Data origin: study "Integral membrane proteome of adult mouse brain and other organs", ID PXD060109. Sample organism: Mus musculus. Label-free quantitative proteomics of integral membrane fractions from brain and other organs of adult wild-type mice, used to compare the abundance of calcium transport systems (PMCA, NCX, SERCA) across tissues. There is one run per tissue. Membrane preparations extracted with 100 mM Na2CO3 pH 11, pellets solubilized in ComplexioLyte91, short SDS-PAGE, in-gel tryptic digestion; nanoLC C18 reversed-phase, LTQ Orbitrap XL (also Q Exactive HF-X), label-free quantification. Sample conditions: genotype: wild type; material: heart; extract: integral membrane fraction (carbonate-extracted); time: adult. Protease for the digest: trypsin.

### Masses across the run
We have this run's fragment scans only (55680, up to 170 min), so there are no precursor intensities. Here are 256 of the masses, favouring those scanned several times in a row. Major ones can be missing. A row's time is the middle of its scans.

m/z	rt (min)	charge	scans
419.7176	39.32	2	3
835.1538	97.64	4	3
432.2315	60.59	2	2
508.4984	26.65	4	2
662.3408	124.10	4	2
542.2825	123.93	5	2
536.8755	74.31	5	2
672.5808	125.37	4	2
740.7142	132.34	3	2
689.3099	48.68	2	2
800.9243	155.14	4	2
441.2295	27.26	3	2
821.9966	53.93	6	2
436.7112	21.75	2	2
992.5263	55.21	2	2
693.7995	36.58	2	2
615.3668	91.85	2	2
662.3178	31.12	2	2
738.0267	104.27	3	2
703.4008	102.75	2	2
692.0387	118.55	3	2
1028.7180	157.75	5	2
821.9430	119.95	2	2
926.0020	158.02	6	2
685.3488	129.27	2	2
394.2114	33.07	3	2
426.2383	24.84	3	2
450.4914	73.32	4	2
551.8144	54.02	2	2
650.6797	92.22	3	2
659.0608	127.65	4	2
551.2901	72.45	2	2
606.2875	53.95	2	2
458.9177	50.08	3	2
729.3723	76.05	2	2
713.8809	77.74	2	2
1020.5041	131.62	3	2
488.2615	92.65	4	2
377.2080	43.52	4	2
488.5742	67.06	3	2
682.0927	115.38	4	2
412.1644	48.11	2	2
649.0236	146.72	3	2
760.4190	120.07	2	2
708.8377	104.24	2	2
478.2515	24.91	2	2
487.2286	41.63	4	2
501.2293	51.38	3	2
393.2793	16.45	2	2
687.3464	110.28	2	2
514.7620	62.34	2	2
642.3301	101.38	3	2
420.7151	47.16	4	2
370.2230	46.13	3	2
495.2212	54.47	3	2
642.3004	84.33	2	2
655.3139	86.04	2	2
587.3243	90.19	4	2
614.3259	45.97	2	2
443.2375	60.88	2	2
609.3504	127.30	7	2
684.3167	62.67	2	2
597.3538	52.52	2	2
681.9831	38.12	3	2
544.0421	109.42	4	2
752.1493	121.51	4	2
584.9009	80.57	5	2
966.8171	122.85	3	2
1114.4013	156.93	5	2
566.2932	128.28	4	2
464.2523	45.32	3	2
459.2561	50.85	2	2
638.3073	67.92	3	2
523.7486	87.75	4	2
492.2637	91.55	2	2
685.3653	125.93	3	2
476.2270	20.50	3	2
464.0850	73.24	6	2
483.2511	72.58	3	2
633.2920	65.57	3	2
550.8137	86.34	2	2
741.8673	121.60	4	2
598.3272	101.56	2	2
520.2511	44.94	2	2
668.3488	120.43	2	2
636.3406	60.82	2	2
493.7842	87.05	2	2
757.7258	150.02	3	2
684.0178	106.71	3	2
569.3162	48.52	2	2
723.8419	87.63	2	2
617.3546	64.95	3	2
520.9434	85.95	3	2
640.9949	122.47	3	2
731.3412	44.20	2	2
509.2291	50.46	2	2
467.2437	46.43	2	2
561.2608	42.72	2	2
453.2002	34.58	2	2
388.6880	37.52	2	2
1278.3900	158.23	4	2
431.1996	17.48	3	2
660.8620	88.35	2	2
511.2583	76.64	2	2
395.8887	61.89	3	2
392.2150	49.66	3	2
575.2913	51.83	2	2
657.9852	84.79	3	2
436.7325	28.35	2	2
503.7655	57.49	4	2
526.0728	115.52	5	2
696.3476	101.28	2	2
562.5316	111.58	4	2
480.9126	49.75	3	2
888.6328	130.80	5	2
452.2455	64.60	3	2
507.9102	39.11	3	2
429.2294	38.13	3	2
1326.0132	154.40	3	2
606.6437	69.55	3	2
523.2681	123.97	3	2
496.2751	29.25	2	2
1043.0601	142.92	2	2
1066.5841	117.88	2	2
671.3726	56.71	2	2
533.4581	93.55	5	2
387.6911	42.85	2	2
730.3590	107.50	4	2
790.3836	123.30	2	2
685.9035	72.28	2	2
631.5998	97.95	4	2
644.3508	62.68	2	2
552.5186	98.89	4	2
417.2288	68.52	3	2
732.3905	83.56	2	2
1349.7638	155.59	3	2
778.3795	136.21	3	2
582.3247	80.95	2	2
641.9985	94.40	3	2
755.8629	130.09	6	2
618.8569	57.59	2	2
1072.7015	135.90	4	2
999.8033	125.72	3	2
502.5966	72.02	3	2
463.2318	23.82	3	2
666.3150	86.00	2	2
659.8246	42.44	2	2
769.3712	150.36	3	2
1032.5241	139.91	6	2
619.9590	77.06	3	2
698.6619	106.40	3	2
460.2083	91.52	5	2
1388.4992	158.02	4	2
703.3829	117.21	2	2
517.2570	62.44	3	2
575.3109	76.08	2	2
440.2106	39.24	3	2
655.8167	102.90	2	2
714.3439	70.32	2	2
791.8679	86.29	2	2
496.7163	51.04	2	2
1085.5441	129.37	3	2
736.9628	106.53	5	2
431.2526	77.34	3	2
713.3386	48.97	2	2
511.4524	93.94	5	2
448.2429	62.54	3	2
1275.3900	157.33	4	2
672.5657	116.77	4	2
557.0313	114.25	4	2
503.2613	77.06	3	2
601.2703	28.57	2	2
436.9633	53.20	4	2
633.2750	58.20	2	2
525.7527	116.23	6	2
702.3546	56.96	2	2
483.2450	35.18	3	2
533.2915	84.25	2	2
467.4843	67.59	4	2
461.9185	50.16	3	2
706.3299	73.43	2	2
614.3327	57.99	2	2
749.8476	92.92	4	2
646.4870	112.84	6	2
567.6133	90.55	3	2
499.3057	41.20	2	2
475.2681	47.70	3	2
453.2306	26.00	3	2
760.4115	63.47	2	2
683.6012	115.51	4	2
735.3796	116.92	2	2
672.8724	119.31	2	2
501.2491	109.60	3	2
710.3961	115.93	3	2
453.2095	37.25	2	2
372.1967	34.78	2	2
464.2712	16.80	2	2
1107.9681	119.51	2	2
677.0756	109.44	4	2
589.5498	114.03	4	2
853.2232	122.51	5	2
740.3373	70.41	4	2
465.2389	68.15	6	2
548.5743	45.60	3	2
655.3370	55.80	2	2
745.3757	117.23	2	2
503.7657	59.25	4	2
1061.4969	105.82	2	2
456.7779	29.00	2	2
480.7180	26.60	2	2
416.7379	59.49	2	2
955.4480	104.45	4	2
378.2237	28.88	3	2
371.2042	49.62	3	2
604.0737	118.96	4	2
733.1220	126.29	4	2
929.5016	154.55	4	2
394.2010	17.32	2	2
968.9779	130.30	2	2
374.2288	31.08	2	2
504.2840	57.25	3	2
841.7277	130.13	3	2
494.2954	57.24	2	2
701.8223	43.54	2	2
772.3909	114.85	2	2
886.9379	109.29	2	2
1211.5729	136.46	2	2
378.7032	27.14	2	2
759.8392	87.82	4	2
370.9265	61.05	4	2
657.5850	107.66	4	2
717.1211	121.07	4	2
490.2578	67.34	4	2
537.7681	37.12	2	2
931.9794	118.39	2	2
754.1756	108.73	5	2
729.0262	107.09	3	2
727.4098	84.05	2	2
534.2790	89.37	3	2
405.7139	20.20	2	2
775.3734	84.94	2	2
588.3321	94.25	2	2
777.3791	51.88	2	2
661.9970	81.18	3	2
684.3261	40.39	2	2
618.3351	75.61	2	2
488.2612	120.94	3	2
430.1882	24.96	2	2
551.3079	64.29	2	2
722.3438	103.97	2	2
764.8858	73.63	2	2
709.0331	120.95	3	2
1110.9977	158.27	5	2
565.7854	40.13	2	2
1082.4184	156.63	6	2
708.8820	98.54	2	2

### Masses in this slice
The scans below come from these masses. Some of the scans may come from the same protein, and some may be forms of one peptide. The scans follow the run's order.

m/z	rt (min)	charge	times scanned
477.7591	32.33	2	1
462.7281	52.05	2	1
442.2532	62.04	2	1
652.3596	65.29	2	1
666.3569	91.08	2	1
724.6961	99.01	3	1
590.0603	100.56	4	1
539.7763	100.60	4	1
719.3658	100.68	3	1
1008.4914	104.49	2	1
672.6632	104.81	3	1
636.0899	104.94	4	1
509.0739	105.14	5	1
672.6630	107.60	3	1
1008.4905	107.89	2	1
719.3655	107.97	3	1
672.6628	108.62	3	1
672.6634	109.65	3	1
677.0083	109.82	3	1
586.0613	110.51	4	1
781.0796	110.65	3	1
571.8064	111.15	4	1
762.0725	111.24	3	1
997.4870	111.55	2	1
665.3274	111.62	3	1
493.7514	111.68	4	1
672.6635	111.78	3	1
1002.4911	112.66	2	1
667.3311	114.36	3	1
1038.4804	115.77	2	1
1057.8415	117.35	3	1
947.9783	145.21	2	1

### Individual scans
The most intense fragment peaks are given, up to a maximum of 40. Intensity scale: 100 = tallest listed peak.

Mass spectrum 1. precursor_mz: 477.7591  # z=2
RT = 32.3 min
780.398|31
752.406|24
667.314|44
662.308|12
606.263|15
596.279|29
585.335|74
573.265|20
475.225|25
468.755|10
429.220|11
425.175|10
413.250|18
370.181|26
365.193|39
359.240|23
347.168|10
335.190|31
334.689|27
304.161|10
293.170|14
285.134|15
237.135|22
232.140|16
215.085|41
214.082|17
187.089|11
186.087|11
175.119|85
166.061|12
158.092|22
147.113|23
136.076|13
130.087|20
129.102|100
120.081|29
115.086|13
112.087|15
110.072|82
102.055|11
Peptide: [+27.9949]-GQRPEAIR
Assignment confidence: 65%
Other candidates: none close
Source protein: EH domain-containing protein 2 (Ehd2, Q8BH64), if the peptide is right
Assigned peaks: y1 at 175.119; y3 at 359.240; y5 at 585.335; y5²⁺ at 293.170; b2 at 214.082; b3 at 370.181; b5 at 596.279; b6 at 667.314; b7 at 780.398; y1-NH3 at 158.092; a2 at 186.087; a7 at 752.406; precursor-H2O²⁺ at 468.755; immonium E at 102.055; immonium R-NH3 at 112.087

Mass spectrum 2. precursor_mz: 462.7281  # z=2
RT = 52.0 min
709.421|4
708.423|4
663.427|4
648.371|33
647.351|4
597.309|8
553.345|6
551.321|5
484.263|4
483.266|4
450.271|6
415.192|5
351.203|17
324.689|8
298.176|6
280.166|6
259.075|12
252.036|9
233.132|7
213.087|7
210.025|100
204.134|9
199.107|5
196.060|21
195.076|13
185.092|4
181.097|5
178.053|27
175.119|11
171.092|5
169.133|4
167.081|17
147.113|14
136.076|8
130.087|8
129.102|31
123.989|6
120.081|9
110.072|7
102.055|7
Peptide: EM[+15.9949]PTVFGK
Assignment confidence: 99%
Other candidates: none close
Source protein: EH domain-containing protein 2 (Ehd2, Q8BH64)
Assigned peaks: y1 at 147.113; y2 at 204.134; y3 at 351.203; y4 at 450.271; y5 at 551.321; y6 at 648.371; y6²⁺ at 324.689; y1-H2O at 129.102; y1-NH3 at 130.087; b2-CH4SO at 213.087; b2-H2O at 259.075; a1 at 102.055; int(PTV-H2O) at 280.166; int(PTV) at 298.176; immonium F at 120.081

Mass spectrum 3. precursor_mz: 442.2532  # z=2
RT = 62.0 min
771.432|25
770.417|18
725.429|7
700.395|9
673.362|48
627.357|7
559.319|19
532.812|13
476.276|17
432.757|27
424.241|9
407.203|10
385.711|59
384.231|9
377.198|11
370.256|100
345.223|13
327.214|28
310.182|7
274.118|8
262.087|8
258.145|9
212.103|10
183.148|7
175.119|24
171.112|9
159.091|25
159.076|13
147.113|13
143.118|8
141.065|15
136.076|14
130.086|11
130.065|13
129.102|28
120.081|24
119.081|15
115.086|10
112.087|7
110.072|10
Peptide: LPNS[+27.9949]VLGR
Assignment confidence: 90%
Other candidates: none close
Source protein: EH domain-containing protein 2 (Ehd2, Q8BH64)
Assigned peaks: y1 at 175.119; y3 at 345.223; y5 at 559.319; y6 at 673.362; y7 at 770.417; y7²⁺ at 385.711; y3-H2O at 327.214; y7-NH3²⁺ at 377.198; a2 at 183.148; immonium R-NH3 at 112.087

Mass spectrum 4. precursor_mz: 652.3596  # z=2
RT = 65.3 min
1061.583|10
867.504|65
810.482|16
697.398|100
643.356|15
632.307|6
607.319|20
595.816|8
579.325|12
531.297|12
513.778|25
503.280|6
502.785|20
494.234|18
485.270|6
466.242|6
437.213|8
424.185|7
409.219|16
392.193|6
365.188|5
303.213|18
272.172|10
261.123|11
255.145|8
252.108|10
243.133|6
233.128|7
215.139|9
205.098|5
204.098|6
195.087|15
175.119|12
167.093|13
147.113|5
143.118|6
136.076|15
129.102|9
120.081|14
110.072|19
Peptide: LEGHGLPTNLPR
Assignment confidence: 99%
Other candidates: none close
Source protein: EH domain-containing protein 2 (Ehd2, Q8BH64)
Assigned peaks: y1 at 175.119; y2 at 272.172; y6 at 697.398; y7 at 810.482; y8 at 867.504; y9²⁺ at 502.785; y10 at 1061.583; y10²⁺ at 531.297; y11²⁺ at 595.816; b2 at 243.133; b4 at 437.213; b5 at 494.234; b6 at 607.319; y2-NH3 at 255.145; a2 at 215.139; a4 at 409.219; a5 at 466.242; a6 at 579.325; precursor-H2O²⁺ at 643.356; int(GH-CO) at 167.093; int(GH) at 195.087; int(GHG) at 252.108; immonium H at 110.072

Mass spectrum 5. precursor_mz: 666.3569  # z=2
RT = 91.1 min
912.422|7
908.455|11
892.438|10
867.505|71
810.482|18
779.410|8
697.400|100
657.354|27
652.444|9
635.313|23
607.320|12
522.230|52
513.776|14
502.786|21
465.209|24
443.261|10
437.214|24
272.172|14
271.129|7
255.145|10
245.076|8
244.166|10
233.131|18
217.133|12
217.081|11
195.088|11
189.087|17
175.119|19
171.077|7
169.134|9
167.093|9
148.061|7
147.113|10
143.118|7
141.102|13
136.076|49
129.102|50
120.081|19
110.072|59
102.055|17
Relative to scan 4, the neutral mass is about 27.99 Da heavier. The peaks in common include scan 4's y1, y2, y6, y7, y8 and y9²⁺. Shifted by that mass: scan 4's b2 to 271.129, b4 to 465.209, b5 to 522.230, b6 to 635.313.
Peptide: [+27.9949]-LEGHGLPTNLPR
Assignment confidence: 90%
Other candidates: none close
Source protein: EH domain-containing protein 2 (Ehd2, Q8BH64)
Assigned peaks: y1 at 175.119; y2 at 272.172; y6 at 697.400; y7 at 810.482; y8 at 867.505; y9²⁺ at 502.786; b2 at 271.129; b4 at 465.209; b5 at 522.230; b6 at 635.313; y2-NH3 at 255.145; a4 at 437.214; a6 at 607.320; precursor-H2O²⁺ at 657.354; int(GH-CO) at 167.093; int(GH) at 195.088; immonium E at 102.055; immonium H at 110.072

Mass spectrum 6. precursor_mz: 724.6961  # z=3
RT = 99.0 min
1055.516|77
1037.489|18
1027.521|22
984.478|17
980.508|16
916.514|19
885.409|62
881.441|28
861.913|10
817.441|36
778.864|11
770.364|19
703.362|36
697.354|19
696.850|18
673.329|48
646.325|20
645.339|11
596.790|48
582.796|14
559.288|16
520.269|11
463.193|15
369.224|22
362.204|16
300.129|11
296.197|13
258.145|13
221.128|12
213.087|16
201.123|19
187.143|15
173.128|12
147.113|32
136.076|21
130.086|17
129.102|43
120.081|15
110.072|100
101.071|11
Peptide: [+27.9949]-RDYPLPDVAHVTM[+15.9949]LSASQK
Assignment confidence: 75%
Other candidates: none close
Source protein: Cytochrome c oxidase subunit 4 isoform 1, mitochondrial (Cox4i1, P19783), if the peptide is right
Assigned peaks: y1 at 147.113; y3 at 362.204; y5 at 520.269; y8 at 881.441; y9 at 980.508; y10²⁺ at 559.288; b2 at 300.129; b3 at 463.193; b5 at 673.329; b7 at 885.409; b8 at 984.478; b9 at 1055.516; b10²⁺ at 596.790; b11²⁺ at 646.325; b12²⁺ at 696.850; b13²⁺ at 770.364; y1-H2O at 129.102; y1-NH3 at 130.086; y2-NH3 at 258.145; y8-CH4SO at 817.441; y9-CH4SO at 916.514; b15-NH3²⁺ at 861.913; a5 at 645.339; a9 at 1027.521; precursor-CH4SO³⁺ at 703.362; int(VT-CO) at 173.128; int(VT) at 201.123; int(PD) at 213.087; immonium Q at 101.071; immonium H at 110.072; immonium Y at 136.076; b12²⁺ isotope at 697.354

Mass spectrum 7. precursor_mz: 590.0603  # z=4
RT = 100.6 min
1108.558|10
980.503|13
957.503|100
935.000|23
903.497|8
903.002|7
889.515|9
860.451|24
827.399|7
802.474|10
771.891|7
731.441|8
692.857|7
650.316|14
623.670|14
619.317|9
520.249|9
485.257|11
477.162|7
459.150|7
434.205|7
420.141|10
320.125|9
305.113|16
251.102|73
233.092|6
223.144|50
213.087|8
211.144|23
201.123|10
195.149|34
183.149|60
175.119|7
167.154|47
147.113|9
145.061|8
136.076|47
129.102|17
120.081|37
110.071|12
Peptide: DYPLPDVAHVTM[+15.9949]LSASQK[+57.0215]ALK
Assignment confidence: 35%
Other candidates: none close
Source protein: Cytochrome c oxidase subunit 4 isoform 1, mitochondrial (Cox4i1, P19783), if the peptide is right
Assigned peaks: y1 at 147.113; y6 at 731.441; y7 at 802.474; y8 at 889.515; y17²⁺ at 935.000; y17³⁺ at 623.670; y1-H2O at 129.102; y17-CH4SO²⁺ at 903.002; a2 at 251.102; int(PDVAH) at 520.249; int(PDVAHV) at 619.317; immonium H at 110.071; immonium Y at 136.076; y17-CH4SO²⁺ isotope at 903.497

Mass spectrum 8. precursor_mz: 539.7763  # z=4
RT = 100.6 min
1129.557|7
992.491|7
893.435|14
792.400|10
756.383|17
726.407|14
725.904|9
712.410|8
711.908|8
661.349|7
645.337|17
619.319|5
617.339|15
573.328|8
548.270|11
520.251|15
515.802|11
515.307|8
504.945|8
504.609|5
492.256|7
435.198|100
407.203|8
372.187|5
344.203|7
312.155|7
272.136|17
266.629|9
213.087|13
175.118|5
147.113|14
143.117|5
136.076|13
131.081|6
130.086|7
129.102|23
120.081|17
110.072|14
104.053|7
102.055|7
Peptide: RDYPLPDVAHVTMLSAS[+27.9949]QK
Assignment confidence: 60%
Other candidates: RDYPLPDVAHVTMLS[+27.9949]ASQK, 30%
Source protein: Cytochrome c oxidase subunit 4 isoform 1, mitochondrial (Cox4i1, P19783)
Assigned peaks for the first candidate: y1 at 147.113; y5 at 548.270; y6 at 661.349; y7 at 792.400; y8 at 893.435; y9 at 992.491; y10 at 1129.557; y14²⁺ at 756.383; b2 at 272.136; b3 at 435.198; b4²⁺ at 266.629; b5 at 645.337; y1-H2O at 129.102; y1-NH3 at 130.086; y3-H2O at 372.187; a3 at 407.203; a5 at 617.339; int(PD) at 213.087; int(PDV) at 312.155; int(PDVAH) at 520.251; int(PDVAHV) at 619.319; immonium M at 104.053; immonium H at 110.072; immonium Y at 136.076

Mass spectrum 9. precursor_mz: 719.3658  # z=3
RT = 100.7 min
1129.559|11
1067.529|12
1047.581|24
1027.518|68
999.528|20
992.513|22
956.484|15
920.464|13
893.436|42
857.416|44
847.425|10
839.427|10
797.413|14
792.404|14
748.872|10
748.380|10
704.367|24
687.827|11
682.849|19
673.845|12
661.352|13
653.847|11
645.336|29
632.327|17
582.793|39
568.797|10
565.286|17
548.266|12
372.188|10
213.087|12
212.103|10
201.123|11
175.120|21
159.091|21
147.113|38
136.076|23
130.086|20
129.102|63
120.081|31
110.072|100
Peptide: RDYPLPDVAHVTMLSAS[+27.9949]QK
Assignment confidence: 65%
Other candidates: RDYPLPDVAHVTMLS[+27.9949]ASQK, 20%
Source protein: Cytochrome c oxidase subunit 4 isoform 1, mitochondrial (Cox4i1, P19783)
Assigned peaks for the first candidate: y1 at 147.113; y5 at 548.266; y6 at 661.352; y8 at 893.436; y9 at 992.513; y10 at 1129.559; y10²⁺ at 565.286; b5 at 645.336; b7 at 857.416; b8 at 956.484; b9 at 1027.518; b10²⁺ at 582.793; b11²⁺ at 632.327; b12²⁺ at 682.849; b13²⁺ at 748.380; y1-H2O at 129.102; y1-NH3 at 130.086; y3-H2O at 372.188; b12-H2O²⁺ at 673.845; b15-H2O²⁺ at 839.427; a9 at 999.528; int(VT) at 201.123; int(PD) at 213.087; immonium H at 110.072; immonium Y at 136.076

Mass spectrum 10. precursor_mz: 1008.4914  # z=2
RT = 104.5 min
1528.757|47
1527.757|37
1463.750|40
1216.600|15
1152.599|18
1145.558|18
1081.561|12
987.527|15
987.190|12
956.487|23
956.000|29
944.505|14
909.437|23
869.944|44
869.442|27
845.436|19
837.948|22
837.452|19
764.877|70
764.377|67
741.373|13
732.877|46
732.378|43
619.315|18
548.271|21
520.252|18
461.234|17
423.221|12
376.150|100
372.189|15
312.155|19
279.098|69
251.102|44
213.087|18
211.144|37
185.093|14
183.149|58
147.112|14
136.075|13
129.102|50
Peptide: DYPLPDVAHVTM[+15.9949]LSAS[+27.9949]QK
Assignment confidence: 85%
Other candidates: none close
Source protein: Cytochrome c oxidase subunit 4 isoform 1, mitochondrial (Cox4i1, P19783)
Assigned peaks: y1 at 147.112; y4 at 461.234; y5 at 548.271; y8 at 909.437; y10 at 1145.558; y11 at 1216.600; y14 at 1527.757; y14²⁺ at 764.377; y16²⁺ at 869.442; b2 at 279.098; b3 at 376.150; y1-H2O at 129.102; y3-H2O at 372.189; y8-CH4SO at 845.436; y9-CH4SO at 944.505; y10-CH4SO at 1081.561; y11-CH4SO at 1152.599; y14-CH4SO at 1463.750; y14-CH4SO²⁺ at 732.378; y16-CH4SO²⁺ at 837.452; a2 at 251.102; int(PDV) at 312.155; int(PLPD) at 423.221; int(PDVAH) at 520.252; int(PDVAHV) at 619.315; immonium Y at 136.075; y14-CH4SO²⁺ isotope at 732.877; y14²⁺ isotope at 764.877; y16-CH4SO²⁺ isotope at 837.948; y16²⁺ isotope at 869.944; y14 isotope at 1528.757

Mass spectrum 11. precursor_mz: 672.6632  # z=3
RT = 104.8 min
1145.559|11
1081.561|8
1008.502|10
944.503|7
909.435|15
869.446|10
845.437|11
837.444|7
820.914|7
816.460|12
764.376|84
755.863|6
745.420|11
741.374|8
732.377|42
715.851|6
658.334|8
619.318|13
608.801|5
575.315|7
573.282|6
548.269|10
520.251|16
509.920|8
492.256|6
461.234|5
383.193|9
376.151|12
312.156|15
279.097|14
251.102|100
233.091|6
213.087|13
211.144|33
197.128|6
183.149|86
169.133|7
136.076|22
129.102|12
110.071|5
The same neutral mass as scan 10, in a different charge state and at about the same time. Recurring here: scan 10's b2, b3, y4, y5, y8, y10, y14²⁺ and y16²⁺.
Peptide: DYPLPDVAHVTM[+15.9949]LSAS[+27.9949]QK
Assignment confidence: 80%
Other candidates: DYPLPDVAHVTM[+15.9949]LS[+27.9949]ASQK, 5%
Source protein: Cytochrome c oxidase subunit 4 isoform 1, mitochondrial (Cox4i1, P19783)
Assigned peaks for the first candidate: y4 at 461.234; y5 at 548.269; y8 at 909.435; y9 at 1008.502; y10 at 1145.559; y10²⁺ at 573.282; y11²⁺ at 608.801; y12²⁺ at 658.334; y13²⁺ at 715.851; y14²⁺ at 764.376; y15²⁺ at 820.914; y16²⁺ at 869.446; b2 at 279.097; b3 at 376.151; y1-H2O at 129.102; y8-CH4SO at 845.437; y9-CH4SO at 944.503; y10-CH4SO at 1081.561; y14-CH4SO²⁺ at 732.377; y14-NH3²⁺ at 755.863; y16-CH4SO²⁺ at 837.444; a2 at 251.102; int(PL-CO) at 183.149; int(PL) at 211.144; int(PD) at 213.087; int(PDV) at 312.156; int(PDVA) at 383.193; int(PDVAH) at 520.251; int(PDVAHV) at 619.318; immonium H at 110.071; immonium Y at 136.076

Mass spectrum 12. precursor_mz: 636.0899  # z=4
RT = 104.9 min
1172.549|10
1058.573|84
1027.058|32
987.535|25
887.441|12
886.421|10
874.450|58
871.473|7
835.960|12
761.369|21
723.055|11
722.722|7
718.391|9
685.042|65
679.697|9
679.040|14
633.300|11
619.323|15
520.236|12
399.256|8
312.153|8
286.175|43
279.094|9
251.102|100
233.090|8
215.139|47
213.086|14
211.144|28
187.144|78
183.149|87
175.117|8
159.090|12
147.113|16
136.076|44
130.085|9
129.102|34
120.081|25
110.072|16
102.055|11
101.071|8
Relative to scan 10, this peptide measures about 525.36 Da heavier. Recurring here: scan 10's b2 and y1. Moved by the same mass, divided by the ion's charge: that scan's y14²⁺ to 1027.058 (y19²⁺ here).
Peptide: DYPLPDVAHVTMLSASQKALKEK
Assignment confidence: 90%
Other candidates: none close
Source protein: Cytochrome c oxidase subunit 4 isoform 1, mitochondrial (Cox4i1, P19783)
Assigned peaks: y1 at 147.113; y15²⁺ at 835.960; y16²⁺ at 871.473; y19²⁺ at 1027.058; y19³⁺ at 685.042; y20³⁺ at 722.722; b2 at 279.094; y1-H2O at 129.102; y1-NH3 at 130.085; y5-NH3²⁺ at 286.175; b14-H2O²⁺ at 761.369; a2 at 251.102; int(PDV) at 312.153; immonium Q at 101.071; immonium E at 102.055; immonium H at 110.072; immonium Y at 136.076; y20³⁺ isotope at 723.055

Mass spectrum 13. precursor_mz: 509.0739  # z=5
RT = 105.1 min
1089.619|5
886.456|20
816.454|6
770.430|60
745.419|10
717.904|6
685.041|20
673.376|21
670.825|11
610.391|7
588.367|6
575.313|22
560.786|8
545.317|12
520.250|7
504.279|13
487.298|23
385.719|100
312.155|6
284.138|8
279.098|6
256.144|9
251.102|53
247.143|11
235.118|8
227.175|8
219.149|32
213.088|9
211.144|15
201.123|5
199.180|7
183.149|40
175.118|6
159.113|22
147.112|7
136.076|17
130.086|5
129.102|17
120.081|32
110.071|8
The same neutral mass as scan 12, in a different charge state and at about the same time. The peaks in common include that scan's b2, y1 and y19³⁺.
Peptide: DYPLPDVAHVTMLSASQKALKEK
Assignment confidence: 90%
Other candidates: none close
Source protein: Cytochrome c oxidase subunit 4 isoform 1, mitochondrial (Cox4i1, P19783)
Assigned peaks: y1 at 147.112; y5 at 588.367; y10 at 1089.619; y10²⁺ at 545.317; y13²⁺ at 717.904; y19³⁺ at 685.041; b2 at 279.098; y1-H2O at 129.102; y1-NH3 at 130.086; a2 at 251.102; int(PDV) at 312.155; int(PDVAH) at 520.250; immonium H at 110.071; immonium Y at 136.076

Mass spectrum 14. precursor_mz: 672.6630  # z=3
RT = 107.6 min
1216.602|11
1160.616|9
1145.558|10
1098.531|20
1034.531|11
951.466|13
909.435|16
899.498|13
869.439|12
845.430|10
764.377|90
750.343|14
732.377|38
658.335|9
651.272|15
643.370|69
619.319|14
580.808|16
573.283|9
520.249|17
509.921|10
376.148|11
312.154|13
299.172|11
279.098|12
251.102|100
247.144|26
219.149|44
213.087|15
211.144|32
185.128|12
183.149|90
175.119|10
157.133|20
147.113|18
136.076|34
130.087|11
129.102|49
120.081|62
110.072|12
Peptide: DYPLPDVAHVTM[+15.9949]LSAS[+27.9949]QK
Assignment confidence: 15%
Other candidates: DYPLPDVAHVTM[+15.9949]LS[+27.9949]ASQK, 15%; DYPLPDVAHVT[+27.9949]M[+15.9949]LSASQK, 10%
Source protein: Cytochrome c oxidase subunit 4 isoform 1, mitochondrial (Cox4i1, P19783), if the peptide is right
Assigned peaks for the first candidate: y1 at 147.113; y8 at 909.435; y10 at 1145.558; y10²⁺ at 573.283; y11 at 1216.602; y12²⁺ at 658.335; y14²⁺ at 764.377; y16²⁺ at 869.439; b2 at 279.098; b3 at 376.148; y1-H2O at 129.102; y1-NH3 at 130.087; y8-CH4SO at 845.430; y14-CH4SO²⁺ at 732.377; a2 at 251.102; int(PDV) at 312.154; int(PDVAH) at 520.249; int(PDVAHV) at 619.319; immonium H at 110.072; immonium Y at 136.076

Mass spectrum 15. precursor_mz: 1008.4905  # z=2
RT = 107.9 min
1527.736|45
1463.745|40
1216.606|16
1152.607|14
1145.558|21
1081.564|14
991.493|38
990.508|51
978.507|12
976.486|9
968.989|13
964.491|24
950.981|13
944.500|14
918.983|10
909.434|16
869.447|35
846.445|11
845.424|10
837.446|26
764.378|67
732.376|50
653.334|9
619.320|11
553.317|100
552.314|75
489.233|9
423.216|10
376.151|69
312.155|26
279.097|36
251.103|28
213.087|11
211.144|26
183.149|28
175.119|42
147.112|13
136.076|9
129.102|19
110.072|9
Peptide: DYPLPDVAHVTM[+15.9949]LSAS[+27.9949]QK
Assignment confidence: 15%
Other candidates: DYPLPDVAHVTM[+15.9949]LS[+27.9949]ASQK, 15%; DYPLPDVAHVT[+27.9949]M[+15.9949]LSASQK, 10%
Source protein: Cytochrome c oxidase subunit 4 isoform 1, mitochondrial (Cox4i1, P19783), if the peptide is right
Assigned peaks for the first candidate: y1 at 147.112; y8 at 909.434; y10 at 1145.558; y11 at 1216.606; y14 at 1527.736; y14²⁺ at 764.378; y16²⁺ at 869.447; y17²⁺ at 950.981; b2 at 279.097; b3 at 376.151; b4 at 489.233; y1-H2O at 129.102; y9-CH4SO at 944.500; y9-H2O at 990.508; y9-NH3 at 991.493; y10-CH4SO at 1081.564; y11-CH4SO at 1152.607; y14-CH4SO at 1463.745; y14-CH4SO²⁺ at 732.376; y16-CH4SO²⁺ at 837.446; y17-CH4SO²⁺ at 918.983; a2 at 251.103; precursor-CH4SO²⁺ at 976.486; int(PL-CO) at 183.149; int(PL) at 211.144; int(PD) at 213.087; int(PDV) at 312.155; int(PDVAHV) at 619.320; immonium H at 110.072; immonium Y at 136.076

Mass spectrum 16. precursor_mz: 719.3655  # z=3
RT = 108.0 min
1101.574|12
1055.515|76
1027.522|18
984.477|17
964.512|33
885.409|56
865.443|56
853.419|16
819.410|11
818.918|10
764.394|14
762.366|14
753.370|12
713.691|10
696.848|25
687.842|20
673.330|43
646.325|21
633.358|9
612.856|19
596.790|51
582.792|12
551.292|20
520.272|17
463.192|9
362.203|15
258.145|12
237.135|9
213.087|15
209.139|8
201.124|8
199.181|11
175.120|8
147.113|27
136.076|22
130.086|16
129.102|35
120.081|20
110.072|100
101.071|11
Peptide: [+27.9949]-RDYPLPDVAHVTMLSASQK
Assignment confidence: 60%
Other candidates: none close
Source protein: Cytochrome c oxidase subunit 4 isoform 1, mitochondrial (Cox4i1, P19783), if the peptide is right
Assigned peaks: y1 at 147.113; y3 at 362.203; y5 at 520.272; y6 at 633.358; y7 at 764.394; y8 at 865.443; y9 at 964.512; y10 at 1101.574; y10²⁺ at 551.292; b3 at 463.192; b5 at 673.330; b7 at 885.409; b8 at 984.477; b9 at 1055.515; b10²⁺ at 596.790; b11²⁺ at 646.325; b12²⁺ at 696.848; b13²⁺ at 762.366; b14²⁺ at 818.918; y1-H2O at 129.102; y1-NH3 at 130.086; y2-NH3 at 258.145; b12-H2O²⁺ at 687.842; b15-H2O²⁺ at 853.419; a9 at 1027.522; precursor-NH3³⁺ at 713.691; int(VT) at 201.124; int(HV-CO) at 209.139; int(PD) at 213.087; int(HV) at 237.135; immonium Q at 101.071; immonium H at 110.072; immonium Y at 136.076

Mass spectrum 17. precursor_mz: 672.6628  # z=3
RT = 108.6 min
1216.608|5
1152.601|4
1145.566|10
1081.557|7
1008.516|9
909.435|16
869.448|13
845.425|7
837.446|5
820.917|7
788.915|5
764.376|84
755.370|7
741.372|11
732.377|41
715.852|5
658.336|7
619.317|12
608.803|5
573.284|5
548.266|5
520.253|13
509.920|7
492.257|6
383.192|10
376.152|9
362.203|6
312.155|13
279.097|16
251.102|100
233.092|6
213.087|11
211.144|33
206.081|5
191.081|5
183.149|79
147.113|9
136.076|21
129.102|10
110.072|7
Same neutral mass as scan 10, at another charge, but 4 min later. A modification may sit on another residue here, which would move the fragments between the two sites. Shared peaks include that scan's b3, y1, y5, y8, y10, y11, y14²⁺ and y16²⁺.
Peptide: DYPLPDVAHVTM[+15.9949]LS[+27.9949]ASQK
Assignment confidence: 80%
Other candidates: DYPLPDVAHVTM[+15.9949]LSAS[+27.9949]QK, 5%
Source protein: Cytochrome c oxidase subunit 4 isoform 1, mitochondrial (Cox4i1, P19783)
Assigned peaks for the first candidate: y1 at 147.113; y3 at 362.203; y5 at 548.266; y8 at 909.435; y9 at 1008.516; y10 at 1145.566; y10²⁺ at 573.284; y11 at 1216.608; y11²⁺ at 608.803; y12²⁺ at 658.336; y13²⁺ at 715.852; y14²⁺ at 764.376; y15²⁺ at 820.917; y16²⁺ at 869.448; b2 at 279.097; b3 at 376.152; y1-H2O at 129.102; y10-CH4SO at 1081.557; y11-CH4SO at 1152.601; y14-CH4SO²⁺ at 732.377; y14-H2O²⁺ at 755.370; y15-CH4SO²⁺ at 788.915; y16-CH4SO²⁺ at 837.446; a2 at 251.102; int(PL-CO) at 183.149; int(PL) at 211.144; int(PD) at 213.087; int(PDV) at 312.155; int(PDVA) at 383.192; int(PDVAH) at 520.253; int(PDVAHV) at 619.317; immonium H at 110.072; immonium Y at 136.076

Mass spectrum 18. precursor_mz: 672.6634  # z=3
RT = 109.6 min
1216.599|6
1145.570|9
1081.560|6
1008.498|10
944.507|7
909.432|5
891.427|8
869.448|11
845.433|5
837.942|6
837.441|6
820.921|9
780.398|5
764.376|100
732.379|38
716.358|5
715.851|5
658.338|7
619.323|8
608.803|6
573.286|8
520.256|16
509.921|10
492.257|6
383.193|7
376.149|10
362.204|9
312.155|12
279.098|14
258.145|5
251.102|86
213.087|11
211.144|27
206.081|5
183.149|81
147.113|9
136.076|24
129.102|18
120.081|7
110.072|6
Same neutral mass as scan 10, in a different charge state, but 5 min later. A modification may sit on another residue here, which would move the fragments between the two sites. The peaks in common include that scan's b2, b3, y1, y8, y10, y11, y14²⁺ and y16²⁺.
Peptide: DYPLPDVAHVT[+27.9949]M[+15.9949]LSASQK
Assignment confidence: 70%
Other candidates: DYPLPDVAHVTM[+15.9949]LS[+27.9949]ASQK, 20%
Source protein: Cytochrome c oxidase subunit 4 isoform 1, mitochondrial (Cox4i1, P19783)
Assigned peaks for the first candidate: y1 at 147.113; y3 at 362.204; y7 at 780.398; y8 at 909.432; y10 at 1145.570; y10²⁺ at 573.286; y11 at 1216.599; y11²⁺ at 608.803; y12²⁺ at 658.338; y13²⁺ at 715.851; y14²⁺ at 764.376; y15²⁺ at 820.921; y16²⁺ at 869.448; b2 at 279.098; b3 at 376.149; y1-H2O at 129.102; y2-NH3 at 258.145; y8-CH4SO at 845.433; y8-H2O at 891.427; y9-CH4SO at 944.507; y10-CH4SO at 1081.560; y14-CH4SO²⁺ at 732.379; y16-CH4SO²⁺ at 837.441; a2 at 251.102; precursor²⁺ at 1008.498; int(PL-CO) at 183.149; int(PL) at 211.144; int(PD) at 213.087; int(PDV) at 312.155; int(PDVA) at 383.193; int(PDVAH) at 520.256; int(PDVAHV) at 619.323; immonium H at 110.072; immonium Y at 136.076; y13²⁺ isotope at 716.358; y16-CH4SO²⁺ isotope at 837.942

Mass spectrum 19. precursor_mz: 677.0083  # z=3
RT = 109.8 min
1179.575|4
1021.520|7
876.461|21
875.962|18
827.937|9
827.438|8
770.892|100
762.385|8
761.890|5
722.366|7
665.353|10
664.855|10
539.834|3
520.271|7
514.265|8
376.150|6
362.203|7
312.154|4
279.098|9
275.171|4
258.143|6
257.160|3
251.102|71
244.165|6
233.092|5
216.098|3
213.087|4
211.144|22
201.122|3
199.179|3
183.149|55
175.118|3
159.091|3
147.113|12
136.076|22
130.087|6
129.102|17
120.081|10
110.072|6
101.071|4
Compared with scan 12, the neutral mass is about 512.33 Da lighter. Shared peaks include scan 12's b2 and y1. Shifted by that mass, divided by the ion's charge: scan 12's y19²⁺ to 770.892 (y14²⁺ here).
Peptide: DYPLPDVAHVTM[+57.0215]LSASQK
Assignment confidence: 55%
Other candidates: DYPLPDVAH[+57.0215]VTMLSASQK, 20%
Source protein: Cytochrome c oxidase subunit 4 isoform 1, mitochondrial (Cox4i1, P19783), if the peptide is right
Assigned peaks for the first candidate: y1 at 147.113; y2 at 275.171; y3 at 362.203; y5 at 520.271; y12²⁺ at 664.855; y13²⁺ at 722.366; y14²⁺ at 770.892; y15²⁺ at 827.438; y16²⁺ at 875.962; b2 at 279.098; b3 at 376.150; y1-H2O at 129.102; y1-NH3 at 130.087; y2-H2O at 257.160; y2-NH3 at 258.143; y14-H2O²⁺ at 761.890; y14-NH3²⁺ at 762.385; a2 at 251.102; int(PL-CO) at 183.149; int(VT) at 201.122; int(PL) at 211.144; int(PD) at 213.087; int(SQ) at 216.098; int(PDV) at 312.154; immonium Q at 101.071; immonium H at 110.072; immonium Y at 136.076; y12²⁺ isotope at 665.353; y15²⁺ isotope at 827.937; y16²⁺ isotope at 876.461

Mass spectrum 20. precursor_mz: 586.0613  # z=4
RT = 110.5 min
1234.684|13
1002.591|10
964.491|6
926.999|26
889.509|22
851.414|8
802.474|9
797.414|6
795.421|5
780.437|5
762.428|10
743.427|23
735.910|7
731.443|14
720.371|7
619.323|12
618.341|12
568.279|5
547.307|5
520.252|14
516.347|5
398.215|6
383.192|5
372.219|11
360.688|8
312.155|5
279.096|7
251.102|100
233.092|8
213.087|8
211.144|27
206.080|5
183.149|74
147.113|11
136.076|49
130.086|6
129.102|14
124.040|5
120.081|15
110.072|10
Relative to scan 12, this peptide measures about 200.11 Da lighter. Shared peaks include that scan's b2 and y1. Shifted by that mass, divided by the ion's charge: that scan's y15²⁺ to 735.910 (y13²⁺ here), y19²⁺ to 926.999 (y17²⁺ here), y19³⁺ to 618.341 (y17³⁺ here).
Peptide: DYPLPDVAHVTMLSASQK[+57.0215]ALK
Assignment confidence: 70%
Other candidates: none close
Source protein: Cytochrome c oxidase subunit 4 isoform 1, mitochondrial (Cox4i1, P19783), if the peptide is right
Assigned peaks: y1 at 147.113; y4 at 516.347; y6 at 731.443; y7 at 802.474; y8 at 889.509; y9 at 1002.591; y11 at 1234.684; y13²⁺ at 735.910; y17²⁺ at 926.999; y17³⁺ at 618.341; b2 at 279.096; y1-H2O at 129.102; y1-NH3 at 130.086; y14-H2O²⁺ at 762.428; b5-H2O at 568.279; a2 at 251.102; int(PL-CO) at 183.149; int(PL) at 211.144; int(PD) at 213.087; int(PDV) at 312.155; int(PDVA) at 383.192; int(PDVAH) at 520.252; int(PDVAHV) at 619.323; immonium H at 110.072; immonium Y at 136.076

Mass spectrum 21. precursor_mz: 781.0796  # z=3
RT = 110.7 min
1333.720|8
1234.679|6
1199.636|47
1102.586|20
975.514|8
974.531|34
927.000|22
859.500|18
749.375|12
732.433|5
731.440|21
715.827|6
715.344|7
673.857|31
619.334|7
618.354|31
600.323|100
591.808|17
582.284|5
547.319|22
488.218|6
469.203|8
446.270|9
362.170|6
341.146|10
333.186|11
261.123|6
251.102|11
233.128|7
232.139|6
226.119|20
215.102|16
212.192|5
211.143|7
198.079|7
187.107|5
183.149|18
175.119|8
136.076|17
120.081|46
Peptide: DYPLPDVAHVTMLSASQK[+57.0215]ALK
Assignment confidence: 20%
Other candidates: DYPLPDVAHVTMLSASQKALK[+57.0215], 15%
Source protein: Cytochrome c oxidase subunit 4 isoform 1, mitochondrial (Cox4i1, P19783), if the peptide is right
Assigned peaks for the first candidate: y6 at 731.440; y11 at 1234.679; y17²⁺ at 927.000; y18-H2O²⁺ at 974.531; a2 at 251.102; immonium Y at 136.076

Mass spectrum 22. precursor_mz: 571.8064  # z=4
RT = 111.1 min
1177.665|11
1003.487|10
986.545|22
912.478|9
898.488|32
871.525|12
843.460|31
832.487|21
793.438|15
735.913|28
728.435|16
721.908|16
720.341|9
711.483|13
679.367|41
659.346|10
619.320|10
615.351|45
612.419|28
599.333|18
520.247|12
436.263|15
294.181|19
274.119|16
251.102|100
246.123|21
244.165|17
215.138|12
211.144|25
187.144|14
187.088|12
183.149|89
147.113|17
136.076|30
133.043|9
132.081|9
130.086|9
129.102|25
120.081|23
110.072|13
Against scan 12, this peptide measures about 257.13 Da lighter. The peaks in common include scan 12's y1. Shifted by that mass, divided by the ion's charge: that scan's y19²⁺ to 898.488 (y17²⁺ here), y19³⁺ to 599.333 (y17³⁺ here).
Peptide: DYPLPDVAHVTMLSASQKALK
Assignment confidence: 60%
Other candidates: none close
Source protein: Cytochrome c oxidase subunit 4 isoform 1, mitochondrial (Cox4i1, P19783), if the peptide is right
Assigned peaks: y1 at 147.113; y8 at 832.487; y11 at 1177.665; y17²⁺ at 898.488; y17³⁺ at 599.333; y1-H2O at 129.102; y1-NH3 at 130.086; y7-NH3 at 728.435; a2 at 251.102; int(PDVAH) at 520.247; int(PDVAHV) at 619.320; immonium H at 110.072; immonium Y at 136.076

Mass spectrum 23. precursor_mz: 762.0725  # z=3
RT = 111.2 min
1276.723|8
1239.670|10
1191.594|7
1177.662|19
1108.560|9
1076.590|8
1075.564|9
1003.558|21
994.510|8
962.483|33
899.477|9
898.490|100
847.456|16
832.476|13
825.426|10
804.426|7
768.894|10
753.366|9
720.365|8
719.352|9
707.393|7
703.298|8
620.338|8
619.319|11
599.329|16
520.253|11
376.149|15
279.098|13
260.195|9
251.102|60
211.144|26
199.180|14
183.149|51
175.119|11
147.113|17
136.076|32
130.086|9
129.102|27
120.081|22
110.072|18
Relative to scan 12, this peptide measures about 257.13 Da lighter. Recurring here: that scan's b2 and y1. Moved by the same mass, divided by the ion's charge: that scan's y15²⁺ to 707.393 (y13²⁺ here), y19²⁺ to 898.490 (y17²⁺ here).
Peptide: DYPLPDVAHVTMLSASQKALK
Assignment confidence: 90%
Other candidates: none close
Source protein: Cytochrome c oxidase subunit 4 isoform 1, mitochondrial (Cox4i1, P19783)
Assigned peaks: y1 at 147.113; y2 at 260.195; y8 at 832.476; y11 at 1177.662; y12 at 1276.723; y13²⁺ at 707.393; y17²⁺ at 898.490; y19²⁺ at 1003.558; b2 at 279.098; b3 at 376.149; y1-H2O at 129.102; y1-NH3 at 130.086; y20-NH3²⁺ at 1076.590; a2 at 251.102; int(PL-CO) at 183.149; int(PL) at 211.144; int(PDVAH) at 520.253; int(PDVAHV) at 619.319; immonium H at 110.072; immonium Y at 136.076

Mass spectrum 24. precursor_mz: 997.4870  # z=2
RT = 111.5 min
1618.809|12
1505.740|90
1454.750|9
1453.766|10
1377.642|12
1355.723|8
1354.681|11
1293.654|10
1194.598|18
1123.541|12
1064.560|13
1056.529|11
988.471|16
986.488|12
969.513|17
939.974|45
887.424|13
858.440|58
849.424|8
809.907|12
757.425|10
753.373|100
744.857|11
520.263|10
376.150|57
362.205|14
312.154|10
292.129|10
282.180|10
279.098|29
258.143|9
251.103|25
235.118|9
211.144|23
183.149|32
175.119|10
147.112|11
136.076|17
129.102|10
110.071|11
Peptide: not identified

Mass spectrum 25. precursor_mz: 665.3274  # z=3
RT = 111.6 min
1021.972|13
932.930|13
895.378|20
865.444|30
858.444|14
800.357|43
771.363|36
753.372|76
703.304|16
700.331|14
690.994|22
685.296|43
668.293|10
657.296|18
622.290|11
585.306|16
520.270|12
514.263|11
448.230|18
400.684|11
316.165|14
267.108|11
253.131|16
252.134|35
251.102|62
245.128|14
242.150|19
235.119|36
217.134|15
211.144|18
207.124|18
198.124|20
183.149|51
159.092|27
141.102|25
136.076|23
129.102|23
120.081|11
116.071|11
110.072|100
Peptide: DYPLPDVAHVTMLSASQK with a sodium ion in place of a proton (+21.982 Da) (unlocalised)
Assignment confidence: 40%
Other candidates: none close
Source protein: Cytochrome c oxidase subunit 4 isoform 1, mitochondrial (Cox4i1, P19783), if the peptide is right
Assigned peaks: y5 at 520.270; y8 at 865.444; y14²⁺ at 753.372; y16²⁺ at 858.444; y1-H2O at 129.102; a2 at 251.102; immonium H at 110.072; immonium Y at 136.076

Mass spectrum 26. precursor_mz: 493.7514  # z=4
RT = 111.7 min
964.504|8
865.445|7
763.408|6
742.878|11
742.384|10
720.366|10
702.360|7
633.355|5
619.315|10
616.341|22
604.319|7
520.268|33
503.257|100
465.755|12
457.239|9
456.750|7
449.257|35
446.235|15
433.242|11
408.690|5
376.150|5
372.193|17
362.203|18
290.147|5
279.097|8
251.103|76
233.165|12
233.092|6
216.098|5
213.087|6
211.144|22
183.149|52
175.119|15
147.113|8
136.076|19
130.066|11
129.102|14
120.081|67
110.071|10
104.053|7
Against scan 23, this peptide measures about 312.22 Da lighter. Shared peaks include scan 23's b2, b3 and y1. Shifted by that mass, divided by the ion's charge: that scan's y8 to 520.268 (y5 here), y11 to 865.445 (y8 here), y12 to 964.504 (y9 here), y17²⁺ to 742.384 (y14²⁺ here).
Peptide: DYPLPDVAHVTMLSASQK
Assignment confidence: 99%
Other candidates: none close
Source protein: Cytochrome c oxidase subunit 4 isoform 1, mitochondrial (Cox4i1, P19783)
Assigned peaks: y1 at 147.113; y3 at 362.203; y4 at 433.242; y5 at 520.268; y6 at 633.355; y8 at 865.445; y9 at 964.504; y14²⁺ at 742.384; b2 at 279.097; b3 at 376.150; y1-H2O at 129.102; a2 at 251.103; int(PDVAHV) at 619.315; immonium M at 104.053; immonium H at 110.071; immonium Y at 136.076

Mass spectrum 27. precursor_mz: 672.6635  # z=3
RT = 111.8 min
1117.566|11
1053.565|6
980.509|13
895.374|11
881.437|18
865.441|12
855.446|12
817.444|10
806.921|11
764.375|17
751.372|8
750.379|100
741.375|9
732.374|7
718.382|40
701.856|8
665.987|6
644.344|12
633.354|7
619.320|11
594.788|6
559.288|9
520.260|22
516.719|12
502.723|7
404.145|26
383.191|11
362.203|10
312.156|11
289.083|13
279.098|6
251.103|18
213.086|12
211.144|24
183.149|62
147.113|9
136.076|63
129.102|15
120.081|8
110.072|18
Peptide: unidentified

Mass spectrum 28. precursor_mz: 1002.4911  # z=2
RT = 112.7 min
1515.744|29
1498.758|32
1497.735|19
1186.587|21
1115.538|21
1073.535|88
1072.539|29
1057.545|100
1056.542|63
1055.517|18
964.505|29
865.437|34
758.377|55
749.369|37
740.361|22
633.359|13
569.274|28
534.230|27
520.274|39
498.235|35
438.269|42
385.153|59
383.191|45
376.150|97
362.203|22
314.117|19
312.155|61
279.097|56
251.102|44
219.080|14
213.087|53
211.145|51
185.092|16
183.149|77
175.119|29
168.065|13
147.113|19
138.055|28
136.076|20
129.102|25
Peptide: DYPLP[+15.9949]DVAH[+15.9949]VTMLSASQK
Assignment confidence: 25%
Other candidates: DYPLPDVAH[+15.9949]VTM[+15.9949]LSASQK, 5%; DYPLP[+15.9949]DVAHVTM[+15.9949]LSASQK, 5%
Source protein: Cytochrome c oxidase subunit 4 isoform 1, mitochondrial (Cox4i1, P19783), if the peptide is right
Assigned peaks for the first candidate: y1 at 147.113; y3 at 362.203; y5 at 520.274; y6 at 633.359; y8 at 865.437; y9 at 964.505; y14 at 1515.744; y14²⁺ at 758.377; b2 at 279.097; b3 at 376.150; y1-H2O at 129.102; y14-H2O at 1497.735; y14-H2O²⁺ at 749.369; a2 at 251.102; immonium Y at 136.076

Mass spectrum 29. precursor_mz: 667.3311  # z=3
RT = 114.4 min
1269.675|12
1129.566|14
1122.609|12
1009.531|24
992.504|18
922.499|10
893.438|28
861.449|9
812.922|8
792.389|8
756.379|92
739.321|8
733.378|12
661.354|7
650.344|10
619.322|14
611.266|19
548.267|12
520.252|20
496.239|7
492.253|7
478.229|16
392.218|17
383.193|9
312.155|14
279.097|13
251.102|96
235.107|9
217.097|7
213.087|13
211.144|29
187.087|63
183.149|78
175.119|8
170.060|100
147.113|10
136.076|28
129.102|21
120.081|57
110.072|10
Peptide: DYPLPDVAHVTMLSAS[+27.9949]QK
Assignment confidence: 45%
Other candidates: DYPLPDVAHVTMLS[+27.9949]ASQK, 45%
Source protein: Cytochrome c oxidase subunit 4 isoform 1, mitochondrial (Cox4i1, P19783)
Assigned peaks for the first candidate: y1 at 147.113; y5 at 548.267; y6 at 661.354; y7 at 792.389; y8 at 893.438; y9 at 992.504; y10 at 1129.566; y12²⁺ at 650.344; y14²⁺ at 756.379; y15²⁺ at 812.922; y16²⁺ at 861.449; b2 at 279.097; y1-H2O at 129.102; y3-NH3²⁺ at 187.087; a2 at 251.102; int(PL-CO) at 183.149; int(PL) at 211.144; int(PD) at 213.087; int(PDV) at 312.155; int(PDVA) at 383.193; int(PDVAH) at 520.252; int(PDVAHV) at 619.322; immonium H at 110.072; immonium Y at 136.076

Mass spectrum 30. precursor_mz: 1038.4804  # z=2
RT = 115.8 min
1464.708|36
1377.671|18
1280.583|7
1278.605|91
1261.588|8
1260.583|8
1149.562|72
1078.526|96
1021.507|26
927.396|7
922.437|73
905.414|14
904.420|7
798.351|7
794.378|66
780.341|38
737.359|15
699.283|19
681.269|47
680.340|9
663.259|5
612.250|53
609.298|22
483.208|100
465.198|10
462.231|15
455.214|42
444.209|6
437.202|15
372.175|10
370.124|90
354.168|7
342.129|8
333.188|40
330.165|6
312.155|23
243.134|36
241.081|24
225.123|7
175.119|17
Peptide: [-17.0265]-QEELESVEAGVQGGAFEGTR
Assignment confidence: 99%
Other candidates: none close
Source protein: EH domain-containing protein 2 (Ehd2, Q8BH64)
Assigned peaks: y1 at 175.119; y3 at 333.188; y4 at 462.231; y5 at 609.298; y6 at 680.340; y7 at 737.359; y8 at 794.378; y9 at 922.437; y10 at 1021.507; y11 at 1078.526; y12 at 1149.562; y13 at 1278.605; y14 at 1377.671; y15 at 1464.708; b2 at 241.081; b3 at 370.124; b4 at 483.208; b5 at 612.250; b6 at 699.283; b7 at 798.351; b8 at 927.396; y9-H2O at 904.420; y9-NH3 at 905.414; y13-NH3 at 1261.588; b4-H2O at 465.198; b6-H2O at 681.269; b7-H2O at 780.341; a3 at 342.129; a4 at 455.214; int(EL-H2O) at 225.123; int(EL) at 243.134; int(LES-H2O) at 312.155; int(LES) at 330.165; int(EEL-H2O) at 354.168; int(EEL) at 372.175

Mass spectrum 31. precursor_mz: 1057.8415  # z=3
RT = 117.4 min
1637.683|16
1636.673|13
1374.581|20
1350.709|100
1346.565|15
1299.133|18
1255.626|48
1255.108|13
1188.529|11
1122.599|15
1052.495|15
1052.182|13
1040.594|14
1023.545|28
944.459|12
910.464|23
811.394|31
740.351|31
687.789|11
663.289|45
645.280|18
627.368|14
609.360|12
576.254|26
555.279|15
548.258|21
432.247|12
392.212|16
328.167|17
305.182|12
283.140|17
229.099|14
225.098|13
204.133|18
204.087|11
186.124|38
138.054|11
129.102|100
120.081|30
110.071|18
Peptide: FGSFHSPALEDADFDGKPMVLVAGQYSTGK
Assignment confidence: 99%
Other candidates: none close
Source protein: EH domain-containing protein 2 (Ehd2, Q8BH64)
Assigned peaks: y2 at 204.133; y3 at 305.182; y4 at 392.212; y5 at 555.279; y7 at 740.351; y8 at 811.394; y9 at 910.464; y10 at 1023.545; y11 at 1122.599; y13 at 1350.709; y24²⁺ at 1255.108; b5 at 576.254; b6 at 663.289; b9 at 944.459; b11 at 1188.529; b13 at 1374.581; b13²⁺ at 687.789; b15 at 1636.673; y1-H2O at 129.102; y2-H2O at 186.124; b6-H2O at 645.280; a5 at 548.258; precursor-NH3³⁺ at 1052.182; int(HS) at 225.098; int(PM) at 229.099; int(PMV) at 328.167; immonium H at 110.071; immonium F at 120.081; b15 isotope at 1637.683

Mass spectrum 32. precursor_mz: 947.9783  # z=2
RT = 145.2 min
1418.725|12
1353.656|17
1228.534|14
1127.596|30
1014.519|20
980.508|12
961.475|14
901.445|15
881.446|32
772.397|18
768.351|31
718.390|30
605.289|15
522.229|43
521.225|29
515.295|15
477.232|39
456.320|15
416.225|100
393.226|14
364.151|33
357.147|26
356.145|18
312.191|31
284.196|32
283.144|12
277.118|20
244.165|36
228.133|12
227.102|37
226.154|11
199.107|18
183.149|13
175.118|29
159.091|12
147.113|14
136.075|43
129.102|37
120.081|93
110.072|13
Peptide: [+27.9949]-TSFIQYLLEQEVPGSR
Assignment confidence: 75%
Other candidates: TS[+27.9949]FIQYLLEQEVPGSR, 5%
Source protein: EH domain-containing protein 2 (Ehd2, Q8BH64)
Assigned peaks for the first candidate: y1 at 175.118; y4 at 416.225; y5 at 515.295; y7 at 772.397; y8 at 901.445; y9 at 1014.519; y10 at 1127.596; y12 at 1418.725; b3 at 364.151; b4 at 477.232; b5 at 605.289; b6 at 768.351; b7 at 881.446; immonium F at 120.081; immonium Y at 136.075

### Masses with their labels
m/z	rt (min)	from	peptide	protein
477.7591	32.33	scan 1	[+27.9949]-GQRPEAIR (uncertain)	Ehd2, if the peptide is right
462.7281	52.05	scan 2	EM[+15.9949]PTVFGK	Ehd2
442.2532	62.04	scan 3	LPNS[+27.9949]VLGR	Ehd2
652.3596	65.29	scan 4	LEGHGLPTNLPR	Ehd2
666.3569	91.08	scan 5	[+27.9949]-LEGHGLPTNLPR	Ehd2
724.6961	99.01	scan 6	[+27.9949]-RDYPLPDVAHVTM[+15.9949]LSASQK (uncertain)	Cox4i1, if the peptide is right
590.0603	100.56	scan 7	DYPLPDVAHVTM[+15.9949]LSASQK[+57.0215]ALK (only a guess)	Cox4i1, if the peptide is right
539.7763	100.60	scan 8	RDYPLPDVAHVTMLSAS[+27.9949]QK (site uncertain)	Cox4i1
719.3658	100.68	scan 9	RDYPLPDVAHVTMLSAS[+27.9949]QK (site uncertain)	Cox4i1
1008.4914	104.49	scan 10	DYPLPDVAHVTM[+15.9949]LSAS[+27.9949]QK	Cox4i1
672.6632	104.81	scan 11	DYPLPDVAHVTM[+15.9949]LSAS[+27.9949]QK (site uncertain)	Cox4i1
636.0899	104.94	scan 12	DYPLPDVAHVTMLSASQKALKEK	Cox4i1
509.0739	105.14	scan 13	DYPLPDVAHVTMLSASQKALKEK	Cox4i1
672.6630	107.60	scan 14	DYPLPDVAHVTM[+15.9949]LSAS[+27.9949]QK (only a guess)	Cox4i1, if the peptide is right
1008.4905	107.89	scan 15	DYPLPDVAHVTM[+15.9949]LSAS[+27.9949]QK (only a guess)	Cox4i1, if the peptide is right
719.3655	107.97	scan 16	[+27.9949]-RDYPLPDVAHVTMLSASQK (uncertain)	Cox4i1, if the peptide is right
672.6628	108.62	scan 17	DYPLPDVAHVTM[+15.9949]LS[+27.9949]ASQK (site uncertain)	Cox4i1
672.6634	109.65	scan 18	DYPLPDVAHVT[+27.9949]M[+15.9949]LSASQK (site uncertain)	Cox4i1
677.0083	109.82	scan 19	DYPLPDVAHVTM[+57.0215]LSASQK (uncertain)	Cox4i1, if the peptide is right
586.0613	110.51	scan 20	DYPLPDVAHVTMLSASQK[+57.0215]ALK (uncertain)	Cox4i1, if the peptide is right
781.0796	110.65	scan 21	DYPLPDVAHVTMLSASQK[+57.0215]ALK (only a guess)	Cox4i1, if the peptide is right
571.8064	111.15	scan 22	DYPLPDVAHVTMLSASQKALK (uncertain)	Cox4i1, if the peptide is right
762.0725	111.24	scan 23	DYPLPDVAHVTMLSASQKALK	Cox4i1
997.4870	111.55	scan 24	no label	-
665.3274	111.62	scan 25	DYPLPDVAHVTMLSASQK with a sodium ion in place of a proton (+21.982 Da); the site is not settled (only a guess)	Cox4i1, if the peptide is right
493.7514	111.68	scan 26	DYPLPDVAHVTMLSASQK	Cox4i1
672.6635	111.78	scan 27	no label	-
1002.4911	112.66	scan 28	DYPLP[+15.9949]DVAH[+15.9949]VTMLSASQK (only a guess)	Cox4i1, if the peptide is right
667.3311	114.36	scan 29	DYPLPDVAHVTMLSAS[+27.9949]QK (site uncertain)	Cox4i1
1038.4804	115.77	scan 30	[-17.0265]-QEELESVEAGVQGGAFEGTR	Ehd2
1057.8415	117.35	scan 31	FGSFHSPALEDADFDGKPMVLVAGQYSTGK	Ehd2
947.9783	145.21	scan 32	[+27.9949]-TSFIQYLLEQEVPGSR (site uncertain)	Ehd2

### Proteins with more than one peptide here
- Scans 2, 3, 4, 5, 30, 31 and 32: 6 peptides of EH domain-containing protein 2 (Ehd2, Q8BH64). These scans cover residues 42-87, 317-324, 399-418, 481-488 and 517-528 of its 543 residues. Scan 1 may belong here too.
- Scans 8, 9, 10, 11, 12, 13, 17, 18, 23, 26 and 29: 4 peptides of Cytochrome c oxidase subunit 4 isoform 1, mitochondrial (Cox4i1, P19783). These scans cover residues 42-65 of its 169 residues. Scans 6, 7, 14, 15, 16, 19, 20, 21, 22, 25 and 28 may belong here too.